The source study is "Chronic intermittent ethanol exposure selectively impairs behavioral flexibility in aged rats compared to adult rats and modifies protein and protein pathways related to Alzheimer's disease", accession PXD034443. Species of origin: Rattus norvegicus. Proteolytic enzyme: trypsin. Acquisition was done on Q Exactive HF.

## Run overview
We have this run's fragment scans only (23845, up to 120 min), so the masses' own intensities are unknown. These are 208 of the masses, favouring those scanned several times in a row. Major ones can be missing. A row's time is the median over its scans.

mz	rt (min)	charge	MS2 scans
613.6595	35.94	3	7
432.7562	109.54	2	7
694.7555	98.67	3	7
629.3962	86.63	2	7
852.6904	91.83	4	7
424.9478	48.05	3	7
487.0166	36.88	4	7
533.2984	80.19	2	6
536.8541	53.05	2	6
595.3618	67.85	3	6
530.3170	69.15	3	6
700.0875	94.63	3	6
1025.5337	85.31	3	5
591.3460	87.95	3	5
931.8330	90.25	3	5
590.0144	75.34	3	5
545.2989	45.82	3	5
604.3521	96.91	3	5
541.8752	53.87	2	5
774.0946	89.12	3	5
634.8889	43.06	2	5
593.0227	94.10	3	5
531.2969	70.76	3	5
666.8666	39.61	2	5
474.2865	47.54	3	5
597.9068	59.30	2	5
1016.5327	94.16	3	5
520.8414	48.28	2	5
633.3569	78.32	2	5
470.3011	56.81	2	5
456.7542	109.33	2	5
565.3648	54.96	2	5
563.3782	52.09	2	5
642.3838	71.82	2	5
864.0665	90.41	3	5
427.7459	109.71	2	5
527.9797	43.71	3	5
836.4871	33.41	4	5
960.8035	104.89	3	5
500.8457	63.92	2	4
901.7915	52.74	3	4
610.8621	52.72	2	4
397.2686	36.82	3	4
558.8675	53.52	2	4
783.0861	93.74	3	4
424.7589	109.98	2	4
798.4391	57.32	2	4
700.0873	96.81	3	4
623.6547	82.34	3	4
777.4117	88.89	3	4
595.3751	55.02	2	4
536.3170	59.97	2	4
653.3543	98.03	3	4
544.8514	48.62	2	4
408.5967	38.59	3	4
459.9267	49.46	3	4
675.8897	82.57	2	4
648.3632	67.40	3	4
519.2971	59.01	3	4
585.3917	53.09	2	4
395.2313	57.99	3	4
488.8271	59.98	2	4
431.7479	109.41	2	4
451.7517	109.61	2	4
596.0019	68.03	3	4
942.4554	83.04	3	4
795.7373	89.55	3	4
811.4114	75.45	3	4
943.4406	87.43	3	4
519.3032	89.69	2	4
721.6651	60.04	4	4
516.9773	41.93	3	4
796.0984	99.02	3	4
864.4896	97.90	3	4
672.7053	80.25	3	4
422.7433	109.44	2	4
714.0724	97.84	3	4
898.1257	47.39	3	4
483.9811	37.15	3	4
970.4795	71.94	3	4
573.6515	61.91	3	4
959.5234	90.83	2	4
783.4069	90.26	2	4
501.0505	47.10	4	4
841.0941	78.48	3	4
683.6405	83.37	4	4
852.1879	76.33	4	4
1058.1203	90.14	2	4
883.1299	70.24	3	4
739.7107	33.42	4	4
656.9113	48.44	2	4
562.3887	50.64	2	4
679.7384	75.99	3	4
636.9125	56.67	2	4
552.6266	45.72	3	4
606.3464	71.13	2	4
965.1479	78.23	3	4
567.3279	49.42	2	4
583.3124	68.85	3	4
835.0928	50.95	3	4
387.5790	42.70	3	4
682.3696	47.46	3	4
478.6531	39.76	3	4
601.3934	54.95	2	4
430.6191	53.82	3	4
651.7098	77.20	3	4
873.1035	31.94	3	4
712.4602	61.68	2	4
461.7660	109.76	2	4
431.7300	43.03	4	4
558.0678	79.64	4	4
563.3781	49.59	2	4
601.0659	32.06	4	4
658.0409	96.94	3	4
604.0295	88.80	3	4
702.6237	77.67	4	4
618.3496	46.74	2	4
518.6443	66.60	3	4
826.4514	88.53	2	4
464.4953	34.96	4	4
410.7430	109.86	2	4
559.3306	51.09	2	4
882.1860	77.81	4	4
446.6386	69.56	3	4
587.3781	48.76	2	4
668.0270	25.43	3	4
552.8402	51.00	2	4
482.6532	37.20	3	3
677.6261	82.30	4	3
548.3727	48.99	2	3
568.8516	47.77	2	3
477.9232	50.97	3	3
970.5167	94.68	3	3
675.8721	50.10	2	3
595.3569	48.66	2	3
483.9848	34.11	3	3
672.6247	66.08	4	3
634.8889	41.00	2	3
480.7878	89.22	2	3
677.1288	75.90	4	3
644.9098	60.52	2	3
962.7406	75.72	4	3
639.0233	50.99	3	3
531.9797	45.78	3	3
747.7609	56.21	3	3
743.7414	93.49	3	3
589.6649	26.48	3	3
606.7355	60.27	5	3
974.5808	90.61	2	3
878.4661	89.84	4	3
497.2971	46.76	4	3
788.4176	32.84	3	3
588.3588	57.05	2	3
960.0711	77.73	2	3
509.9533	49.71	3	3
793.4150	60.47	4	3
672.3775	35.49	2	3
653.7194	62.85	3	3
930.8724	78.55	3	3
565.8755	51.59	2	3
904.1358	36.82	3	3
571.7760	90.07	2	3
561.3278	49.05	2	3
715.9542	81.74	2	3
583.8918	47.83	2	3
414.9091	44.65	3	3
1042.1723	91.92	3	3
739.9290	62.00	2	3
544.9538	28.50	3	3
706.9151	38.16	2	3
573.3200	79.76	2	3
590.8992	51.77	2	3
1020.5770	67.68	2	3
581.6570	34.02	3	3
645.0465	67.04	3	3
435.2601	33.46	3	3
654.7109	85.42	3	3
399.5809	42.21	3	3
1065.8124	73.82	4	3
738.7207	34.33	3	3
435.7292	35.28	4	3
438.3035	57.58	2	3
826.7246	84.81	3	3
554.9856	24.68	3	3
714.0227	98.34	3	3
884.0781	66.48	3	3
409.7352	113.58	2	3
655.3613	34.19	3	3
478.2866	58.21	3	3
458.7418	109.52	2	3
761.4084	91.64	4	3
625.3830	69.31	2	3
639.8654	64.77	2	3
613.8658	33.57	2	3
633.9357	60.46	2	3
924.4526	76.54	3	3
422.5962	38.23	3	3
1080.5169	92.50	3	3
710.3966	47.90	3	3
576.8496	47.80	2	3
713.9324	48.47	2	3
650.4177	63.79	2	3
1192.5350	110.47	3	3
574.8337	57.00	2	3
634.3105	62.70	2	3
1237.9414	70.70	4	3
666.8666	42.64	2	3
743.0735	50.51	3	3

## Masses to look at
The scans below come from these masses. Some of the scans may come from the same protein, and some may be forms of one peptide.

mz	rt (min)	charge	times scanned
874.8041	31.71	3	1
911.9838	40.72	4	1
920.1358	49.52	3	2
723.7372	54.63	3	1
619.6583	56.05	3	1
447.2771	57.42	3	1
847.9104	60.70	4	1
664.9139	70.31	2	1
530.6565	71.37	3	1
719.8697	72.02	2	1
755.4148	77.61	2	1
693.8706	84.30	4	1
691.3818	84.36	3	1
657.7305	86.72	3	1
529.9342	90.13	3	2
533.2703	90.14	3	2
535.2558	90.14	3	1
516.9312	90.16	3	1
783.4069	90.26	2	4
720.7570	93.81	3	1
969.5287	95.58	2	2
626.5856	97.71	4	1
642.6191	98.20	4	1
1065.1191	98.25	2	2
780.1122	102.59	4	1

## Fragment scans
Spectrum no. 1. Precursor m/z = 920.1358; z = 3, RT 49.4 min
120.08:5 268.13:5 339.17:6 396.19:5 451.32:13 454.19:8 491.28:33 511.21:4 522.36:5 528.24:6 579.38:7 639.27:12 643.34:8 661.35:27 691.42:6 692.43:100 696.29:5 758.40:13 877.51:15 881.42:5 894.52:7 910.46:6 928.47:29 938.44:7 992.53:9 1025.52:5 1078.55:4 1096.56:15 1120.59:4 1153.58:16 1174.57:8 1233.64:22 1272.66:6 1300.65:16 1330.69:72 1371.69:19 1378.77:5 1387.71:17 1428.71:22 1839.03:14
Likeliest peptide: (+304.21)-GEP(+15.99)GPP(+15.99)GPAGFAGPP(+15.99)GADGQP(+15.99)GAK(+304.21)
Certainty: leaning
Source protein: Collagen alpha-1(I) chain (Col1a1, P02454), if the peptide is right
Fragment matches: 120.08 = imm F | 268.13 = int(P(+15.99)GP) | 339.17 = int(P(+15.99)GPA) | 396.19 = int(P(+15.99)GPAG) | 451.32 = y1 | 454.19 = int(PP(+15.99)GAD) | 491.28 = b2 | 511.21 = int(PP(+15.99)GADG) | 522.36 = y2 | 579.38 = y3 | 643.34 = b4-H2O | 661.35 = b4 | 692.43 = y4 | 758.40 = b5 | 877.51 = y6 | 910.46 = b7-H2O | 928.47 = b7 | 992.53 = y7 | 1025.52 = b8 | 1078.55 = b9-H2O | 1096.56 = b9 | 1120.59 = y9 | 1153.58 = b10 | 1233.64 = y10 | 1272.66 = a11 | 1300.65 = b11 | 1330.69 = y11 | 1371.69 = b12 | 1387.71 = y12 | 1428.71 = b13

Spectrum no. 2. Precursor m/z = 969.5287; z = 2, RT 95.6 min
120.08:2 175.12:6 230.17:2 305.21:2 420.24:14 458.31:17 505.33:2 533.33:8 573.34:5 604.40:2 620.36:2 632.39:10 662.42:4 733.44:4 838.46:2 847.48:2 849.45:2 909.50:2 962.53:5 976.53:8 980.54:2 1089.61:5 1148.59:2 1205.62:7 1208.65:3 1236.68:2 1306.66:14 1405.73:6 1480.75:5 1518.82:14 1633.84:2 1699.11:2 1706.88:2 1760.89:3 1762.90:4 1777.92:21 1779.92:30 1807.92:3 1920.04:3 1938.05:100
Likeliest peptide: (+304.21)-DLVTGGELFEDIVAR
Certainty: confident
Source protein: Calcium/calmodulin-dependent protein kinase type II subunit alpha (Camk2a, P11275) (or a close relative)
Fragment matches: 120.08 = imm F | 175.12 = y1 | 305.21 = intact tag | 420.24 = b1 | 458.31 = y4 | 505.33 = a2 | 533.33 = b2 | 573.34 = y5 | 604.40 = a3 | 632.39 = b3 | 733.44 = b4 | 847.48 = b6 | 849.45 = y7 | 962.53 = y8 | 976.53 = b7 | 1089.61 = b8 | 1148.59 = y10 | 1205.62 = y11 | 1236.68 = b9 | 1306.66 = y12 | 1405.73 = y13 | 1480.75 = b11 | 1518.82 = y14 | 1938.05 = prec

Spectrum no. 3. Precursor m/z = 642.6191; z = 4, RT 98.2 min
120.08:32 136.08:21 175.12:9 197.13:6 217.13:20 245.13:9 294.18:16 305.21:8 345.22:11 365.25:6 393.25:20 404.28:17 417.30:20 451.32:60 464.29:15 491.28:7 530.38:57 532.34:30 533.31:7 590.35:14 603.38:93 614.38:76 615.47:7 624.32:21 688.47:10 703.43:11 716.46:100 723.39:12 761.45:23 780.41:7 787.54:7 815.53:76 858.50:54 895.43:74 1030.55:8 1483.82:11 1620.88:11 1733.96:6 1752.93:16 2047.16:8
Likeliest peptide: (+304.21)-VQALVPPVVAC(+57.02)VGDPFYK(+304.21)
Certainty: confident
Source protein: Cullin-associated NEDD8-dissociated protein 1 (Cand1, P97536)
Fragment matches: 120.08 = imm F | 136.08 = imm Y | 197.13 = int(VP) | 217.13 = int(PF-CO) | 245.13 = int(PF) | 294.18 = int(VPP) | 305.21 = intact tag | 393.25 = int(VPPV) | 404.28 = b1 | 451.32 = y1 | 464.29 = int(PPVVA) | 532.34 = b2 | 603.38 = b3 | 614.38 = y2 | 624.32 = int(PPVVAC(+57.02)) | 688.47 = a4 | 716.46 = b4 | 761.45 = y3 | 787.54 = a5 | 815.53 = b5 | 858.50 = y4 | 1030.55 = y6 | 1752.93 = y13

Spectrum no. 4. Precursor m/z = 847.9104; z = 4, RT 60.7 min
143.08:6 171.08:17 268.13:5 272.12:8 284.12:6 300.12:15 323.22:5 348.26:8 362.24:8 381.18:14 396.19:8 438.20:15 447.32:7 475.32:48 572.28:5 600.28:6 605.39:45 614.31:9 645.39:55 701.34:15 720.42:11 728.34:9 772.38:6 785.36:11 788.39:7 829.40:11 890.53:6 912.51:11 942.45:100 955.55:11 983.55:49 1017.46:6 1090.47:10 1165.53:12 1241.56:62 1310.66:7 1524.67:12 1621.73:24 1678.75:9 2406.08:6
Likeliest peptide: (+304.21)-GLP(+15.99)GPP(+15.99)GAP(+15.99)GPQGFQGPPGEP(+15.99)GEP(+15.99)GASGPMGPR
Certainty: doubtful
Source protein: Collagen alpha-1(I) chain (Col1a1, P02454), if the peptide is right
Fragment matches: 143.08 = int(P(+15.99)G-CO) | 171.08 = int(P(+15.99)G) | 268.13 = int(P(+15.99)GP) | 284.12 = int(PGE) | 300.12 = int(GEP(+15.99)) | 362.24 = b1 | 381.18 = int(P(+15.99)GPP(+15.99)) | 396.19 = int(P(+15.99)GPQ) | 438.20 = int(P(+15.99)GPP(+15.99)G) | 447.32 = a2 | 475.32 = b2 | 600.28 = int(P(+15.99)GPQGF) | 614.31 = y6 | 645.39 = b4 | 701.34 = y7 | 772.38 = y8 | 829.40 = y9 | 912.51 = b7 | 942.45 = y10 | 955.55 = a8 | 983.55 = b8 | 1241.56 = y13 | 1524.67 = y16 | 1621.73 = y17 | 1678.75 = y18 | 2406.08 = y25

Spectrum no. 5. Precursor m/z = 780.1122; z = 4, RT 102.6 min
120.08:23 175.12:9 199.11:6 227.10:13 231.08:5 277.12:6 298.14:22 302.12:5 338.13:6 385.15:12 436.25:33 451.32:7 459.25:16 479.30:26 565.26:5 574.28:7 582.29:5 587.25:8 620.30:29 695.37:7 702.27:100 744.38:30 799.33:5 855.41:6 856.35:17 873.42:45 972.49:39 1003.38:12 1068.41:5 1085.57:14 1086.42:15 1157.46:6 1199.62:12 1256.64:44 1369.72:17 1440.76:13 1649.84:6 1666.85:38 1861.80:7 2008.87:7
Likeliest peptide: (+304.21)-MC(+47.98)DPGM(+15.99)TAFEPEALGNLVEGLDFHR
Certainty: fairly confident
Source protein: Calcium/calmodulin-dependent protein kinase type II subunit alpha (Camk2a, P11275)
Fragment matches: 120.08 = imm F | 175.12 = y1 | 199.11 = int(EP-CO) | 227.10 = int(EP) | 277.12 = int(FE) | 298.14 = int(PEA) | 302.12 = int(PGM(+15.99)) | 436.25 = b1 | 459.25 = y3 | 574.28 = y4 | 582.29 = int(PEALGN) | 587.25 = b2 | 702.27 = b3 | 744.38 = y6 | 799.33 = b4 | 855.41 = y7-H2O | 856.35 = b5 | 873.42 = y7 | 972.49 = y8 | 1003.38 = b6 | 1085.57 = y9 | 1086.42 = b7-H2O | 1157.46 = b8-H2O | 1199.62 = y10 | 1256.64 = y11 | 1369.72 = y12 | 1440.76 = y13 | 1649.84 = y15-NH3 | 1666.85 = y15 | 1861.80 = b14

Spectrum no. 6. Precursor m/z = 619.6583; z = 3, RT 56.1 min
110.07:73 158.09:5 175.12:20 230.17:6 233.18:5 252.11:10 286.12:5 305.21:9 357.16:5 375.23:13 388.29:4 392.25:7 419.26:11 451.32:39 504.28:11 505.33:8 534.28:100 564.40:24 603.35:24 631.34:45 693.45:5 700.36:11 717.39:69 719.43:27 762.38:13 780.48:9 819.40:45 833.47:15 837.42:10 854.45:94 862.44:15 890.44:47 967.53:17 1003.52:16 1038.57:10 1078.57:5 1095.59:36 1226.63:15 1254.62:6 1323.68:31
Likeliest peptide: (+304.21)-NDPMGAIHNVESLR
Certainty: confident
Source protein: Mitochondrial chaperone BCS1 (Bcs1l, A6JVV4)
Fragment matches: 110.07 = imm H | 158.09 = y1-NH3 | 175.12 = y1 | 252.11 = int(HN) | 286.12 = int(PMG) | 305.21 = intact tag | 357.16 = int(PMGA) | 375.23 = y3 | 419.26 = b1 | 504.28 = y4 | 534.28 = b2 | 603.35 = y5 | 631.34 = b3 | 700.36 = y6-NH3 | 717.39 = y6 | 762.38 = b4 | 819.40 = b5 | 837.42 = y7-NH3 | 854.45 = y7 | 862.44 = a6 | 890.44 = b6 | 967.53 = y8 | 1003.52 = b7 | 1038.57 = y9 | 1078.57 = y10-NH3 | 1095.59 = y10 | 1226.63 = y11 | 1254.62 = b9 | 1323.68 = y12
Another precursor seems to contribute: (+304.21)-SLDVNQDSELK(+304.21) (3+), giving 451.32 = y1 | 505.33 = b2 | 564.40 = y2 | 693.45 = y3 | 719.43 = b4 | 780.48 = y4 | 833.47 = b5

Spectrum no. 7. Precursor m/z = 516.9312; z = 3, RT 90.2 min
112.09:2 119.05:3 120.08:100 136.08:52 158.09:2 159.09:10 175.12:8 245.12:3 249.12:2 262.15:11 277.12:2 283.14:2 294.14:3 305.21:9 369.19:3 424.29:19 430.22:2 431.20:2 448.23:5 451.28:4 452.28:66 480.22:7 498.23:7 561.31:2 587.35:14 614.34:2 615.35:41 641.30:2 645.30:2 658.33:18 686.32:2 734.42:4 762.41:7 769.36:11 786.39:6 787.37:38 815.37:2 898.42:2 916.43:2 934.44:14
Likeliest peptide: (+304.21)-FYFEN(-17.03)LWSR
Certainty: leaning
Source protein: Calcium/calmodulin-dependent protein kinase type II subunit alpha (Camk2a, P11275), if the peptide is right
Fragment matches: 112.09 = imm R-NH3 | 120.08 = imm F | 136.08 = imm Y | 158.09 = y1-NH3 | 159.09 = imm W | 175.12 = y1 | 245.12 = y2-NH3 | 249.12 = int(FE-CO) | 262.15 = y2 | 277.12 = int(FE) | 305.21 = intact tag | 424.29 = a1 | 430.22 = y3-H2O | 431.20 = y3-NH3 | 448.23 = y3 | 452.28 = b1 | 561.31 = y4 | 587.35 = a2 | 615.35 = b2 | 641.30 = y5-NH3 | 658.33 = y5 | 734.42 = a3 | 762.41 = b3 | 769.36 = y6-H2O | 787.37 = y6 | 916.43 = y7-H2O | 934.44 = y7

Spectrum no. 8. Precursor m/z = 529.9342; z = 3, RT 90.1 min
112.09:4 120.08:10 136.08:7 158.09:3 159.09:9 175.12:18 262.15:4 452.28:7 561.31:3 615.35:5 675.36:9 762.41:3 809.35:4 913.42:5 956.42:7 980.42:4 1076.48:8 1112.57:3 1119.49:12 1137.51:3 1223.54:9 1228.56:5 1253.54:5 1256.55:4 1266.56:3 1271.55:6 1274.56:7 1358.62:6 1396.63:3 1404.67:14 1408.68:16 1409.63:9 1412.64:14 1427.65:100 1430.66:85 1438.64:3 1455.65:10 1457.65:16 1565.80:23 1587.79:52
Likeliest peptide: (+304.21)-FYFENLWSR and a sodium ion in place of a proton (+21.982 Da), position not fixed by the fragments
Certainty: fairly confident
Source protein: Calcium/calmodulin-dependent protein kinase type II subunit alpha (Camk2a, P11275)
Fragment matches: 112.09 = imm R-NH3 | 120.08 = imm F | 136.08 = imm Y | 158.09 = y1-NH3 | 159.09 = imm W | 175.12 = y1 | 262.15 = y2 | 452.28 = b1 | 561.31 = y4 | 615.35 = b2 | 675.36 = y5 | 762.41 = b3 | 809.35 = y6-NH3 | 956.42 = y7-NH3 | 1119.49 = y8-NH3 | 1587.79 = prec

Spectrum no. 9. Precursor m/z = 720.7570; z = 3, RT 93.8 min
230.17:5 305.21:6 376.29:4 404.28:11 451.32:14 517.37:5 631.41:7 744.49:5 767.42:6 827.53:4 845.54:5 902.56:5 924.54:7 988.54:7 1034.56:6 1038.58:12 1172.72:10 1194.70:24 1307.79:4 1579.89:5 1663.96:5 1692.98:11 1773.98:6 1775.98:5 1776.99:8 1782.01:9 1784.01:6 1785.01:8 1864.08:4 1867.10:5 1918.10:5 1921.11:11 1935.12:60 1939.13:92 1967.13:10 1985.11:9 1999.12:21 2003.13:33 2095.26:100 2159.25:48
Likeliest peptide: unknown

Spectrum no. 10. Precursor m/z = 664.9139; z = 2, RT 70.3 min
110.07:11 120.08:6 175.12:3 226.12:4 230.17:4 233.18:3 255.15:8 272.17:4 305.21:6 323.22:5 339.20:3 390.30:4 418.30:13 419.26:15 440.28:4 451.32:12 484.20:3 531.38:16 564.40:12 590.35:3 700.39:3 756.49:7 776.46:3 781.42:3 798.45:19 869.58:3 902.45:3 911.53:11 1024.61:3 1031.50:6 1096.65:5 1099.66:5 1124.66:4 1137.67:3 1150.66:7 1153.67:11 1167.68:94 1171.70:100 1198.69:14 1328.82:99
Likeliest peptide: (+304.21)-LLPQLTSPR
Certainty: confident
Source protein: Cullin-associated NEDD8-dissociated protein 1 (Cand1, P97536)
Fragment matches: 175.12 = y1 | 255.15 = y2-NH3 | 272.17 = y2 | 305.21 = intact tag | 390.30 = a1 | 418.30 = b1 | 531.38 = b2 | 756.49 = b4 | 781.42 = y7-NH3 | 798.45 = y7 | 869.58 = b5 | 911.53 = y8 | 1137.67 = b8-NH3 | 1328.82 = prec

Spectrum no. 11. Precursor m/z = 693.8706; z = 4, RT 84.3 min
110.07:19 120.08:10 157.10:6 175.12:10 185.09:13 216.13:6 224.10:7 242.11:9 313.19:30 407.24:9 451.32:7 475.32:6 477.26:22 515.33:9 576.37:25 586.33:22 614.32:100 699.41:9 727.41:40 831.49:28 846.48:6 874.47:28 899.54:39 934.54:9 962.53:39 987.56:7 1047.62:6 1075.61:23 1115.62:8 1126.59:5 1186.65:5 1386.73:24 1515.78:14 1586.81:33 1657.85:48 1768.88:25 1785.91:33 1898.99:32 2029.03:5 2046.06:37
Likeliest peptide: (+304.21)-GDHIFLQAAEGSVEDIRDIVQR
Certainty: confident
Source protein: Signal-induced proliferation-associated 1 like 3 (Sipa1l3, F1LYG2)
Fragment matches: 110.07 = imm H | 120.08 = imm F | 175.12 = y1 | 313.19 = int(LQA) | 477.26 = b2 | 515.33 = y4 | 586.33 = a3 | 614.32 = b3 | 699.41 = a4 | 727.41 = b4 | 846.48 = a5 | 874.47 = b5 | 899.54 = y7 | 987.56 = b6 | 1115.62 = b7 | 1126.59 = y9-NH3 | 1186.65 = b8 | 1386.73 = b10 | 1515.78 = y13 | 1586.81 = y14 | 1657.85 = y15 | 1768.88 = y16-NH3 | 1785.91 = y16 | 1898.99 = y17 | 2029.03 = y18-NH3 | 2046.06 = y18

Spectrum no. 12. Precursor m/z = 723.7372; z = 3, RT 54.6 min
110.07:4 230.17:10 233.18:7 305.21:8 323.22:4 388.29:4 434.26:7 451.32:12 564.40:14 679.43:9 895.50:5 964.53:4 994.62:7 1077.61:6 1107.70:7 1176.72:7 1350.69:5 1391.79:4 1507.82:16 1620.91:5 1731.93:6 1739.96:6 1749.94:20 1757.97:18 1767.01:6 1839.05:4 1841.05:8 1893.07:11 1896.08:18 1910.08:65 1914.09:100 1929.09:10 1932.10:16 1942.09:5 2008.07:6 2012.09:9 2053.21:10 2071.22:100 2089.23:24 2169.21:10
Likeliest peptide: (+304.21)-EQK(+304.21)LS(+79.97)TDDLK(+304.21)
Certainty: confident
Source protein: Sodium channel regulatory subunit beta-2 (Scn2b, P54900)
Fragment matches: 305.21 = intact tag | 434.26 = b1 | 451.32 = y1 | 564.40 = y2 | 679.43 = y3 | 895.50 = y5 | 964.53 = y6-H3PO4 | 994.62 = b3 | 1077.61 = y7-H3PO4 | 1107.70 = b4 | 1176.72 = b5-H3PO4 | 1507.82 = b8-H3PO4 | 1620.91 = b9-H3PO4 | 2169.21 = prec

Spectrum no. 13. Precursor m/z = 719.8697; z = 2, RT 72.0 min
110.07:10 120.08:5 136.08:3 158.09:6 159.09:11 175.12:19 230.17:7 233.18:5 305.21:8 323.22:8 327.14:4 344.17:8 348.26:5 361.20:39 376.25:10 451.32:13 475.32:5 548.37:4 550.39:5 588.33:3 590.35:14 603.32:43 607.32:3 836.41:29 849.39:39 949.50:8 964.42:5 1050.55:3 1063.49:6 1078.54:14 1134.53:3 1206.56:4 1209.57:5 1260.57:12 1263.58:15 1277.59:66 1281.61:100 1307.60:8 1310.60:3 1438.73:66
Likeliest peptide: (+304.21)-AVDMDLEWR
Certainty: confident
Source protein: Plexin-A2 (Plxna2, D3ZWP6)
Fragment matches: 158.09 = y1-NH3 | 159.09 = imm W | 175.12 = y1 | 305.21 = intact tag | 344.17 = y2-NH3 | 348.26 = a1 | 361.20 = y2 | 376.25 = b1 | 475.32 = b2 | 590.35 = b3 | 603.32 = y4 | 836.41 = b5 | 849.39 = y6 | 949.50 = b6 | 964.42 = y7 | 1050.55 = a7 | 1063.49 = y8 | 1078.54 = b7 | 1438.73 = prec

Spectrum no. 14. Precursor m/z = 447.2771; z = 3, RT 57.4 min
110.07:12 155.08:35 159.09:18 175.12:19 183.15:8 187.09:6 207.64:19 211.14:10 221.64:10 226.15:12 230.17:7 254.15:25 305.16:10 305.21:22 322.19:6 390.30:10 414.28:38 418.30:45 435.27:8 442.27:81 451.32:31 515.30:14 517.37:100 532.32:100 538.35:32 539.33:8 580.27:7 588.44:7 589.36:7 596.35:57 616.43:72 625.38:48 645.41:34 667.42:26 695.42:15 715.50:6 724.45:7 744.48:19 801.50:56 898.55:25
Likeliest peptide: (+304.21)-HPGVLPLFR
Certainty: confident
Source protein: Signal-induced proliferation-associated 1 like 3 (Sipa1l3, F1LYG2)
Fragment matches: 110.07 = imm H | 155.08 = int(PG) | 175.12 = y1 | 183.15 = int(LP-CO) | 211.14 = int(LP) | 221.64 = b1++ | 254.15 = int(PGV) | 305.16 = y2-NH3 | 305.21 = intact tag | 322.19 = y2 | 414.28 = a1 | 435.27 = y3 | 442.27 = b1 | 515.30 = y4-NH3 | 532.32 = y4 | 539.33 = b2 | 596.35 = b3 | 645.41 = y5 | 667.42 = a4 | 695.42 = b4 | 744.48 = y6 | 801.50 = y7 | 898.55 = y8

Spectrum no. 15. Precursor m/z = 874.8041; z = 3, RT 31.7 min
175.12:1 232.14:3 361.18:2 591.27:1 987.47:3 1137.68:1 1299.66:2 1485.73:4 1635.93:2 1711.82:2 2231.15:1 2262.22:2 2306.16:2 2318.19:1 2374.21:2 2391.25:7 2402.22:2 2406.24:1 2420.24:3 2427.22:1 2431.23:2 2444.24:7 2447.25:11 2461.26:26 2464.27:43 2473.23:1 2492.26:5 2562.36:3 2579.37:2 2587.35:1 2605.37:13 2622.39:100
Likeliest peptide: (+304.21)-SSK(+304.21)PEGEVGRPLGETEEGR
Certainty: fairly confident
Source protein: Signal-induced proliferation-associated 1 like 3 (Sipa1l3, F1LYG2)
Fragment matches: 175.12 = y1 | 232.14 = y2 | 361.18 = y3 | 591.27 = y5 | 987.47 = y9 | 1137.68 = b5 | 1299.66 = y12 | 1485.73 = y14 | 1635.93 = b10 | 1711.82 = y16 | 2231.15 = y18 | 2262.22 = b16 | 2391.25 = b17 | 2622.39 = prec

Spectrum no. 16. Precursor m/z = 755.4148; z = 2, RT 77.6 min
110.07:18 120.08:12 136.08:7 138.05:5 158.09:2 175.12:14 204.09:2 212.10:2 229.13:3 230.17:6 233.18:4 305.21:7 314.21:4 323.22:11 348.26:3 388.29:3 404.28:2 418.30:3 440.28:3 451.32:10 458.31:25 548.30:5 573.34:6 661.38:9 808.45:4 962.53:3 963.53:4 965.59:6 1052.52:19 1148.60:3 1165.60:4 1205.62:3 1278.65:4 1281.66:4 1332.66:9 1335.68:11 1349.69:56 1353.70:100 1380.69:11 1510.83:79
Relative to scan 2, the neutral mass is about 428.23 Da lighter. The peaks in common include that scan's y1, y4, y5, y8 and y10. Moved by the same mass: that scan's b7 to 548.30 (b3 here), b8 to 661.38 (b4 here), b9 to 808.45 (b5 here), b11 to 1052.52 (b7 here).
Likeliest peptide: (+304.21)-GGELFEDIVAR
Certainty: confident
Source protein: Calcium/calmodulin-dependent protein kinase type II subunit alpha (Camk2a, P11275) (or a close relative)
Fragment matches: 120.08 = imm F | 158.09 = y1-NH3 | 175.12 = y1 | 229.13 = y2-NH3 | 305.21 = intact tag | 458.31 = y4 | 548.30 = b3 | 573.34 = y5 | 661.38 = b4 | 808.45 = b5 | 962.53 = y8 | 1052.52 = b7 | 1148.60 = y10 | 1165.60 = b8

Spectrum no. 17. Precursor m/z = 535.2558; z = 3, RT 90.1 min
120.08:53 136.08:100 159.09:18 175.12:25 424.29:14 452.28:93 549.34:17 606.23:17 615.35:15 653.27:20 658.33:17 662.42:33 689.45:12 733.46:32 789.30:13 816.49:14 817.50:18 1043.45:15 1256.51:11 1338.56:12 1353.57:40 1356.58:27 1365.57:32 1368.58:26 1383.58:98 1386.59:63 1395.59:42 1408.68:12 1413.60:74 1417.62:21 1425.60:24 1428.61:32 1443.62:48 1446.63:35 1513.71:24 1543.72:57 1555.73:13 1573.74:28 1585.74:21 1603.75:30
Against scan 8, this peptide measures about 15.96 Da heavier. Recurring here: that scan's b1, b2 and y1.
Likeliest peptide: (+304.21)-FYFENLWSR, carrying a calcium ion in place of two protons (+37.947 Da) at an undetermined site
Certainty: fairly confident
Source protein: Calcium/calmodulin-dependent protein kinase type II subunit alpha (Camk2a, P11275)
Fragment matches: 120.08 = imm F | 136.08 = imm Y | 159.09 = imm W | 175.12 = y1 | 424.29 = a1 | 452.28 = b1 | 615.35 = b2 | 658.33 = y5-NH3 | 1043.45 = b5 | 1603.75 = prec

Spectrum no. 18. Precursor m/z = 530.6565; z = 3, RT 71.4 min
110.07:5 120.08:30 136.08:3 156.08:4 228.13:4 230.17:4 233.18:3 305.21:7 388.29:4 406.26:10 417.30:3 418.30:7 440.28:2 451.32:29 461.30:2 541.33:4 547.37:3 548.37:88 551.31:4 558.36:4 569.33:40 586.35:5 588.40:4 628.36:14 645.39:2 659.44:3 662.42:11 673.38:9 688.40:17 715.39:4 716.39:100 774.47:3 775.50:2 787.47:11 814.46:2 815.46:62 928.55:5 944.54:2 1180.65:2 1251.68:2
Likeliest peptide: (+304.21)-TYFVINPK(+304.21)
Certainty: confident
Source protein: Adenylate cyclase type 2 (Adcy2, P26769)
Fragment matches: 120.08 = imm F | 136.08 = imm Y | 228.13 = int(IN) | 305.21 = intact tag | 406.26 = b1 | 451.32 = y1 | 541.33 = a2 | 548.37 = y2 | 551.31 = b2-H2O | 569.33 = b2 | 645.39 = y3-NH3 | 662.42 = y3 | 688.40 = a3 | 716.39 = b3 | 775.50 = y4 | 787.47 = a4 | 815.46 = b4 | 928.55 = b5

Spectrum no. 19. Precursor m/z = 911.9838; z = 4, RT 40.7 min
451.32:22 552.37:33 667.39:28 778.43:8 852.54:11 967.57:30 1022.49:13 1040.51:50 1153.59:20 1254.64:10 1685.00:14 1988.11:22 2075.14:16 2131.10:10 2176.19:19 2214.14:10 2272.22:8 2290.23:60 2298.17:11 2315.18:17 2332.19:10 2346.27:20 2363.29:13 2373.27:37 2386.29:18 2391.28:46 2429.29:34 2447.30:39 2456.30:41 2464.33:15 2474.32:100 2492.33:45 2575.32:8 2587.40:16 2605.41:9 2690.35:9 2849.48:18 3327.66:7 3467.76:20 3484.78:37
Likeliest peptide: (+304.21)-K(+304.21)N(+0.98)DGVK(+304.21)ESSESTNTTIEDEDTK(+304.21)
Certainty: confident
Source protein: Calcium/calmodulin-dependent protein kinase type II subunit alpha (Camk2a, P11275)
Fragment matches: 451.32 = y1 | 552.37 = y2 | 667.39 = y3 | 778.43 = y4-H2O | 852.54 = b2 | 967.57 = b3 | 1022.49 = y6-H2O | 1040.51 = y6 | 1153.59 = y7 | 1254.64 = y8 | 1685.00 = b7 | 1988.11 = b10 | 2075.14 = b11 | 2176.19 = b12 | 2272.22 = b13-H2O | 2290.23 = b13 | 2363.29 = a14 | 2373.27 = b14-H2O | 2391.28 = b14 | 2464.33 = a15 | 2474.32 = b15-H2O | 2492.33 = b15 | 2587.40 = b16-H2O | 2605.41 = b16 | 2849.48 = b18

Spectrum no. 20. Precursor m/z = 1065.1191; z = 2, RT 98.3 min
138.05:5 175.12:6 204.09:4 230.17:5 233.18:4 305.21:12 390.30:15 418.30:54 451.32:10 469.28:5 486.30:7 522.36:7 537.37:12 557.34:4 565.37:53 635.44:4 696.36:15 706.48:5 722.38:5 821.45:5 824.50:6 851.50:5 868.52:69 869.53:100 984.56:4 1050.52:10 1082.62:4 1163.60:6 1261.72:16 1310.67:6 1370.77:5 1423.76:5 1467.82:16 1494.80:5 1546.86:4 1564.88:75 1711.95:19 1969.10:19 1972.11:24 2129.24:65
Likeliest peptide: (+304.21)-TAMNVNDLFLAIAK(+304.21)
Certainty: fairly confident
Source protein: small monomeric GTPase (Rab5b, F7F3T1)
Fragment matches: 305.21 = intact tag | 451.32 = y1 | 522.36 = y2 | 635.44 = y3 | 706.48 = y4 | 722.38 = b4 | 821.45 = b5 | 1050.52 = b7 | 1163.60 = b8 | 1310.67 = b9 | 1423.76 = b10 | 1494.80 = b11 | 2129.24 = prec

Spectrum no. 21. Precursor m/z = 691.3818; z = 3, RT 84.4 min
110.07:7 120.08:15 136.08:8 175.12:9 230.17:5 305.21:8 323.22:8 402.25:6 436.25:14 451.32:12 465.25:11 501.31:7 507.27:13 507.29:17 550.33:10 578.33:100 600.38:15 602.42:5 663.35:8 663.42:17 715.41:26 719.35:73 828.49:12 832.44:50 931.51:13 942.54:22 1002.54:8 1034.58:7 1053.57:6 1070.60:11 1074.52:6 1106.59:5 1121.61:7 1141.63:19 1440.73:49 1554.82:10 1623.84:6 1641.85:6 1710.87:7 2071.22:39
Likeliest peptide: (+304.21)-SDPDLVAQNIDVVLNR
Certainty: confident
Source protein: Nuclear RNA export factor 1 (rCG_48381, A6HZT5)
Fragment matches: 175.12 = y1 | 305.21 = intact tag | 402.25 = y3 | 501.31 = y4 | 507.27 = b2 | 600.38 = y5 | 715.41 = y6 | 719.35 = b4 | 828.49 = y7 | 832.44 = b5 | 931.51 = b6 | 942.54 = y8 | 1002.54 = b7 | 1053.57 = y9-NH3 | 1070.60 = y9 | 1141.63 = y10

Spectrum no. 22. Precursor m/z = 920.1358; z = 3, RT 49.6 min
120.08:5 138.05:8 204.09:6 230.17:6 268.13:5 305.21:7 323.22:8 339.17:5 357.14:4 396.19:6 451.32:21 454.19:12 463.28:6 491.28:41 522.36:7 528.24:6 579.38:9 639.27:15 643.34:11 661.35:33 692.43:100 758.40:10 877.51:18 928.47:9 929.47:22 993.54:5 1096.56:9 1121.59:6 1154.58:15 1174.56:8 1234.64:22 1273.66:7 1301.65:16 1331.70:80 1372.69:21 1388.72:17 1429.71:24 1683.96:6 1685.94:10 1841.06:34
Likeliest peptide: (+304.21)-GEP(+15.99)GPP(+15.99)GPAGFAGPP(+15.99)GADGQP(+15.99)GAK(+304.21)
Certainty: doubtful
Source protein: Collagen alpha-1(I) chain (Col1a1, P02454), if the peptide is right
Fragment matches: 120.08 = imm F | 268.13 = int(P(+15.99)GP) | 305.21 = intact tag | 339.17 = int(P(+15.99)GPA) | 357.14 = int(P(+15.99)GAD) | 396.19 = int(P(+15.99)GPAG) | 451.32 = y1 | 454.19 = int(PP(+15.99)GAD) | 463.28 = a2 | 491.28 = b2 | 522.36 = y2 | 579.38 = y3 | 643.34 = b4-H2O | 661.35 = b4 | 692.43 = y4 | 758.40 = b5 | 877.51 = y6 | 928.47 = b7 | 1096.56 = b9

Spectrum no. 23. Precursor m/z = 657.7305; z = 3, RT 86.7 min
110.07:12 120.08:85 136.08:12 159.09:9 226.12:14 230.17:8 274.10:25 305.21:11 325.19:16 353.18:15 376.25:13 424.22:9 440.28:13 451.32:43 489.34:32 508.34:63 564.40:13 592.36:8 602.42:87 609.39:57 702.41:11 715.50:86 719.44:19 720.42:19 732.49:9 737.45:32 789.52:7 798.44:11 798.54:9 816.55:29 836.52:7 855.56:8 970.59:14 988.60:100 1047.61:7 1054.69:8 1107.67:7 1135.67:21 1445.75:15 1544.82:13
Likeliest peptide: (+304.21)-ALLLTGDFVQTGK(+304.21)
Certainty: confident
Source protein: Large ribosomal subunit protein mL46 (Mrpl46, Q5RK00)
Fragment matches: 120.08 = imm F | 274.10 = int(TGD) | 305.21 = intact tag | 376.25 = b1 | 451.32 = y1 | 489.34 = b2 | 508.34 = y2 | 592.36 = y3-NH3 | 602.42 = b3 | 609.39 = y3 | 715.50 = b4 | 719.44 = y4-H2O | 720.42 = y4-NH3 | 737.45 = y4 | 798.54 = b5-H2O | 816.55 = b5 | 836.52 = y5 | 855.56 = b6-H2O | 970.59 = b7-H2O | 988.60 = b7 | 1107.67 = a8 | 1135.67 = b8

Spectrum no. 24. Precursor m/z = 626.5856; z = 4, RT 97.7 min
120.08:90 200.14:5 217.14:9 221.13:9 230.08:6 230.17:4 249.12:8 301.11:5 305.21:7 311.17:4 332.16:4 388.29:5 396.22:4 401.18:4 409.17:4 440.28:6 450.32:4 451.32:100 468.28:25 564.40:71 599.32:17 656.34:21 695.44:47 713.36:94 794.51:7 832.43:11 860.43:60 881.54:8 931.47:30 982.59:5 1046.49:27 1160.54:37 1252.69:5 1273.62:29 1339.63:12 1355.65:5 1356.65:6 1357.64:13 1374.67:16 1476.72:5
Likeliest peptide: (+304.21)-YMGGFADNITFTSVMLK(+304.21)
Certainty: confident
Source protein: NADH dehydrogenase [ubiquinone] 1 beta subcomplex subunit 3 (Ndufb3, A0A8I5Y9A4)
Fragment matches: 120.08 = imm F | 221.13 = int(TF-CO) | 230.08 = int(DN) | 249.12 = int(TF) | 301.11 = int(ADN) | 305.21 = intact tag | 440.28 = a1 | 451.32 = y1 | 468.28 = b1 | 564.40 = y2 | 599.32 = b2 | 656.34 = b3 | 695.44 = y3 | 713.36 = b4 | 794.51 = y4 | 832.43 = a5 | 860.43 = b5 | 881.54 = y5 | 931.47 = b6 | 982.59 = y6 | 1046.49 = b7 | 1160.54 = b8 | 1273.62 = b9 | 1356.65 = b10-H2O | 1357.64 = b10-NH3 | 1374.67 = b10

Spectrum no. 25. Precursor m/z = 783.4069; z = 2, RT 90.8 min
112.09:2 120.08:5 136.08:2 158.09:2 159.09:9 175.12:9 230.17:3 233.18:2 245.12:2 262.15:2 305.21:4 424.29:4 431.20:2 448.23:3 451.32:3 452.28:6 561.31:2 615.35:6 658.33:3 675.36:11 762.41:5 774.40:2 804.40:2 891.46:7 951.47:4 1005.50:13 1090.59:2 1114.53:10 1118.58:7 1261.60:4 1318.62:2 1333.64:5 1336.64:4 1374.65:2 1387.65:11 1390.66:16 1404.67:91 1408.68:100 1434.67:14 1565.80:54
Against scan 8, the neutral mass is about 21.98 Da lighter. Shared peaks include that scan's b1, b2, b3, y1, y2, y4 and y5.
Likeliest peptide: (+304.21)-FYFENLWSR
Certainty: confident
Source protein: Calcium/calmodulin-dependent protein kinase type II subunit alpha (Camk2a, P11275)
Fragment matches: 112.09 = imm R-NH3 | 120.08 = imm F | 136.08 = imm Y | 158.09 = y1-NH3 | 159.09 = imm W | 175.12 = y1 | 245.12 = y2-NH3 | 262.15 = y2 | 305.21 = intact tag | 424.29 = a1 | 431.20 = y3-NH3 | 448.23 = y3 | 452.28 = b1 | 561.31 = y4 | 615.35 = b2 | 658.33 = y5-NH3 | 675.36 = y5 | 762.41 = b3 | 774.40 = prec-H2O++ | 804.40 = y6 | 891.46 = b4 | 951.47 = y7 | 1005.50 = b5 | 1090.59 = a6 | 1114.53 = y8 | 1118.58 = b6 | 1565.80 = prec

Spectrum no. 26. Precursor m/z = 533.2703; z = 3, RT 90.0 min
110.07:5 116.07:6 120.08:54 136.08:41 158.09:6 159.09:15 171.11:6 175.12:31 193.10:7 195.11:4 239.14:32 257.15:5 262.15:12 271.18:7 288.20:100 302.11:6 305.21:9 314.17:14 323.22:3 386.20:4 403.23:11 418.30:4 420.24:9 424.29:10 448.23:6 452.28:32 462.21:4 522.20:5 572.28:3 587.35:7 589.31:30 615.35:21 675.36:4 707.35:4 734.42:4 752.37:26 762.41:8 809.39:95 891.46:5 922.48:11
Against scan 25, the neutral mass is about 31.99 Da heavier. The peaks in common include scan 25's b1, b2, b3, b4, y1 and y2. Shifted by that mass: that scan's y5 to 707.35.
Likeliest peptide: (+304.21)-FYFENLW(+31.99)SR
Certainty: leaning
Source protein: Calcium/calmodulin-dependent protein kinase type II subunit alpha (Camk2a, P11275), if the peptide is right
Fragment matches: 120.08 = imm F | 136.08 = imm Y | 158.09 = y1-NH3 | 159.09 = imm W | 175.12 = y1 | 262.15 = y2 | 305.21 = intact tag | 424.29 = a1 | 452.28 = b1 | 462.21 = y3-H2O | 587.35 = a2 | 615.35 = b2 | 707.35 = y5 | 734.42 = a3 | 762.41 = b3 | 891.46 = b4

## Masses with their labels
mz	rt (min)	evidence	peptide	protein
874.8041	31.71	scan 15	(+304.21)-SSK(+304.21)PEGEVGRPLGETEEGR	Sipa1l3
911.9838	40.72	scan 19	(+304.21)-K(+304.21)N(+0.98)DGVK(+304.21)ESSESTNTTIEDEDTK(+304.21)	Camk2a
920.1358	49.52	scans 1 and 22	(+304.21)-GEP(+15.99)GPP(+15.99)GPAGFAGPP(+15.99)GADGQP(+15.99)GAK(+304.21) (uncertain)	Col1a1, if the peptide is right
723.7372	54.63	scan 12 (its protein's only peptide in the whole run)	(+304.21)-EQK(+304.21)LS(+79.97)TDDLK(+304.21)	Scn2b (rests on one peptide)
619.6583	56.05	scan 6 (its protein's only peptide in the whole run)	(+304.21)-NDPMGAIHNVESLR	Bcs1l (rests on one peptide)
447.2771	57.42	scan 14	(+304.21)-HPGVLPLFR	Sipa1l3
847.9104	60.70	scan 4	(+304.21)-GLP(+15.99)GPP(+15.99)GAP(+15.99)GPQGFQGPPGEP(+15.99)GEP(+15.99)GASGPMGPR (only a guess)	Col1a1, if the peptide is right
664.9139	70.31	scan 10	(+304.21)-LLPQLTSPR	Cand1
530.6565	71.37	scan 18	(+304.21)-TYFVINPK(+304.21)	Adcy2
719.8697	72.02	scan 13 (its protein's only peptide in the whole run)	(+304.21)-AVDMDLEWR	Plxna2 (rests on one peptide)
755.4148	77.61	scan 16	(+304.21)-GGELFEDIVAR	Camk2a (or a close relative)
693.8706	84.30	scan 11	(+304.21)-GDHIFLQAAEGSVEDIRDIVQR	Sipa1l3
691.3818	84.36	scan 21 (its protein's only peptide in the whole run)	(+304.21)-SDPDLVAQNIDVVLNR	Nuclear RNA export factor 1 (A6HZT5) (rests on one peptide)
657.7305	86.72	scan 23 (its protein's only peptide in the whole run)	(+304.21)-ALLLTGDFVQTGK(+304.21)	Mrpl46 (rests on one peptide)
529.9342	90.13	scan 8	(+304.21)-FYFENLWSR plus a sodium ion in place of a proton (+21.982 Da), site not determined	Camk2a
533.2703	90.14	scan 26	(+304.21)-FYFENLW(+31.99)SR (uncertain)	Camk2a, if the peptide is right
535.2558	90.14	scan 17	(+304.21)-FYFENLWSR + a calcium ion in place of two protons (+37.947 Da) (site open)	Camk2a
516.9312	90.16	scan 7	(+304.21)-FYFEN(-17.03)LWSR (uncertain)	Camk2a, if the peptide is right
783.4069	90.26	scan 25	(+304.21)-FYFENLWSR	Camk2a
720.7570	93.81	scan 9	unassigned	-
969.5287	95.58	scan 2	(+304.21)-DLVTGGELFEDIVAR	Camk2a (or a close relative)
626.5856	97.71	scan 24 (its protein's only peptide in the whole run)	(+304.21)-YMGGFADNITFTSVMLK(+304.21)	Ndufb3 (rests on one peptide)
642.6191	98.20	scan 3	(+304.21)-VQALVPPVVAC(+57.02)VGDPFYK(+304.21)	Cand1
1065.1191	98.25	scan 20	(+304.21)-TAMNVNDLFLAIAK(+304.21)	Rab5b
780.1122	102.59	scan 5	(+304.21)-MC(+47.98)DPGM(+15.99)TAFEPEALGNLVEGLDFHR	Camk2a

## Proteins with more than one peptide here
- Scans 2, 5, 8, 16, 17, 19 and 25: 5 peptides of Calcium/calmodulin-dependent protein kinase type II subunit alpha (Camk2a, P11275). These scans cover residues 90-104, 323-344 and 372-405 of its 478 residues. 2 of the peptides could also come from a close relative. Scans 7 and 26 may belong here too.
- Scans 3 and 10: 2 peptides of Cullin-associated NEDD8-dissociated protein 1 (Cand1, P97536). These scans cover residues 180-188 and 517-534 of its 1230 residues.
- Scans 11, 14 and 15: 3 peptides of Signal-induced proliferation-associated 1 like 3 (Sipa1l3, F1LYG2). These scans cover residues 186-194, 300-318 and 927-948 of its 1776 residues.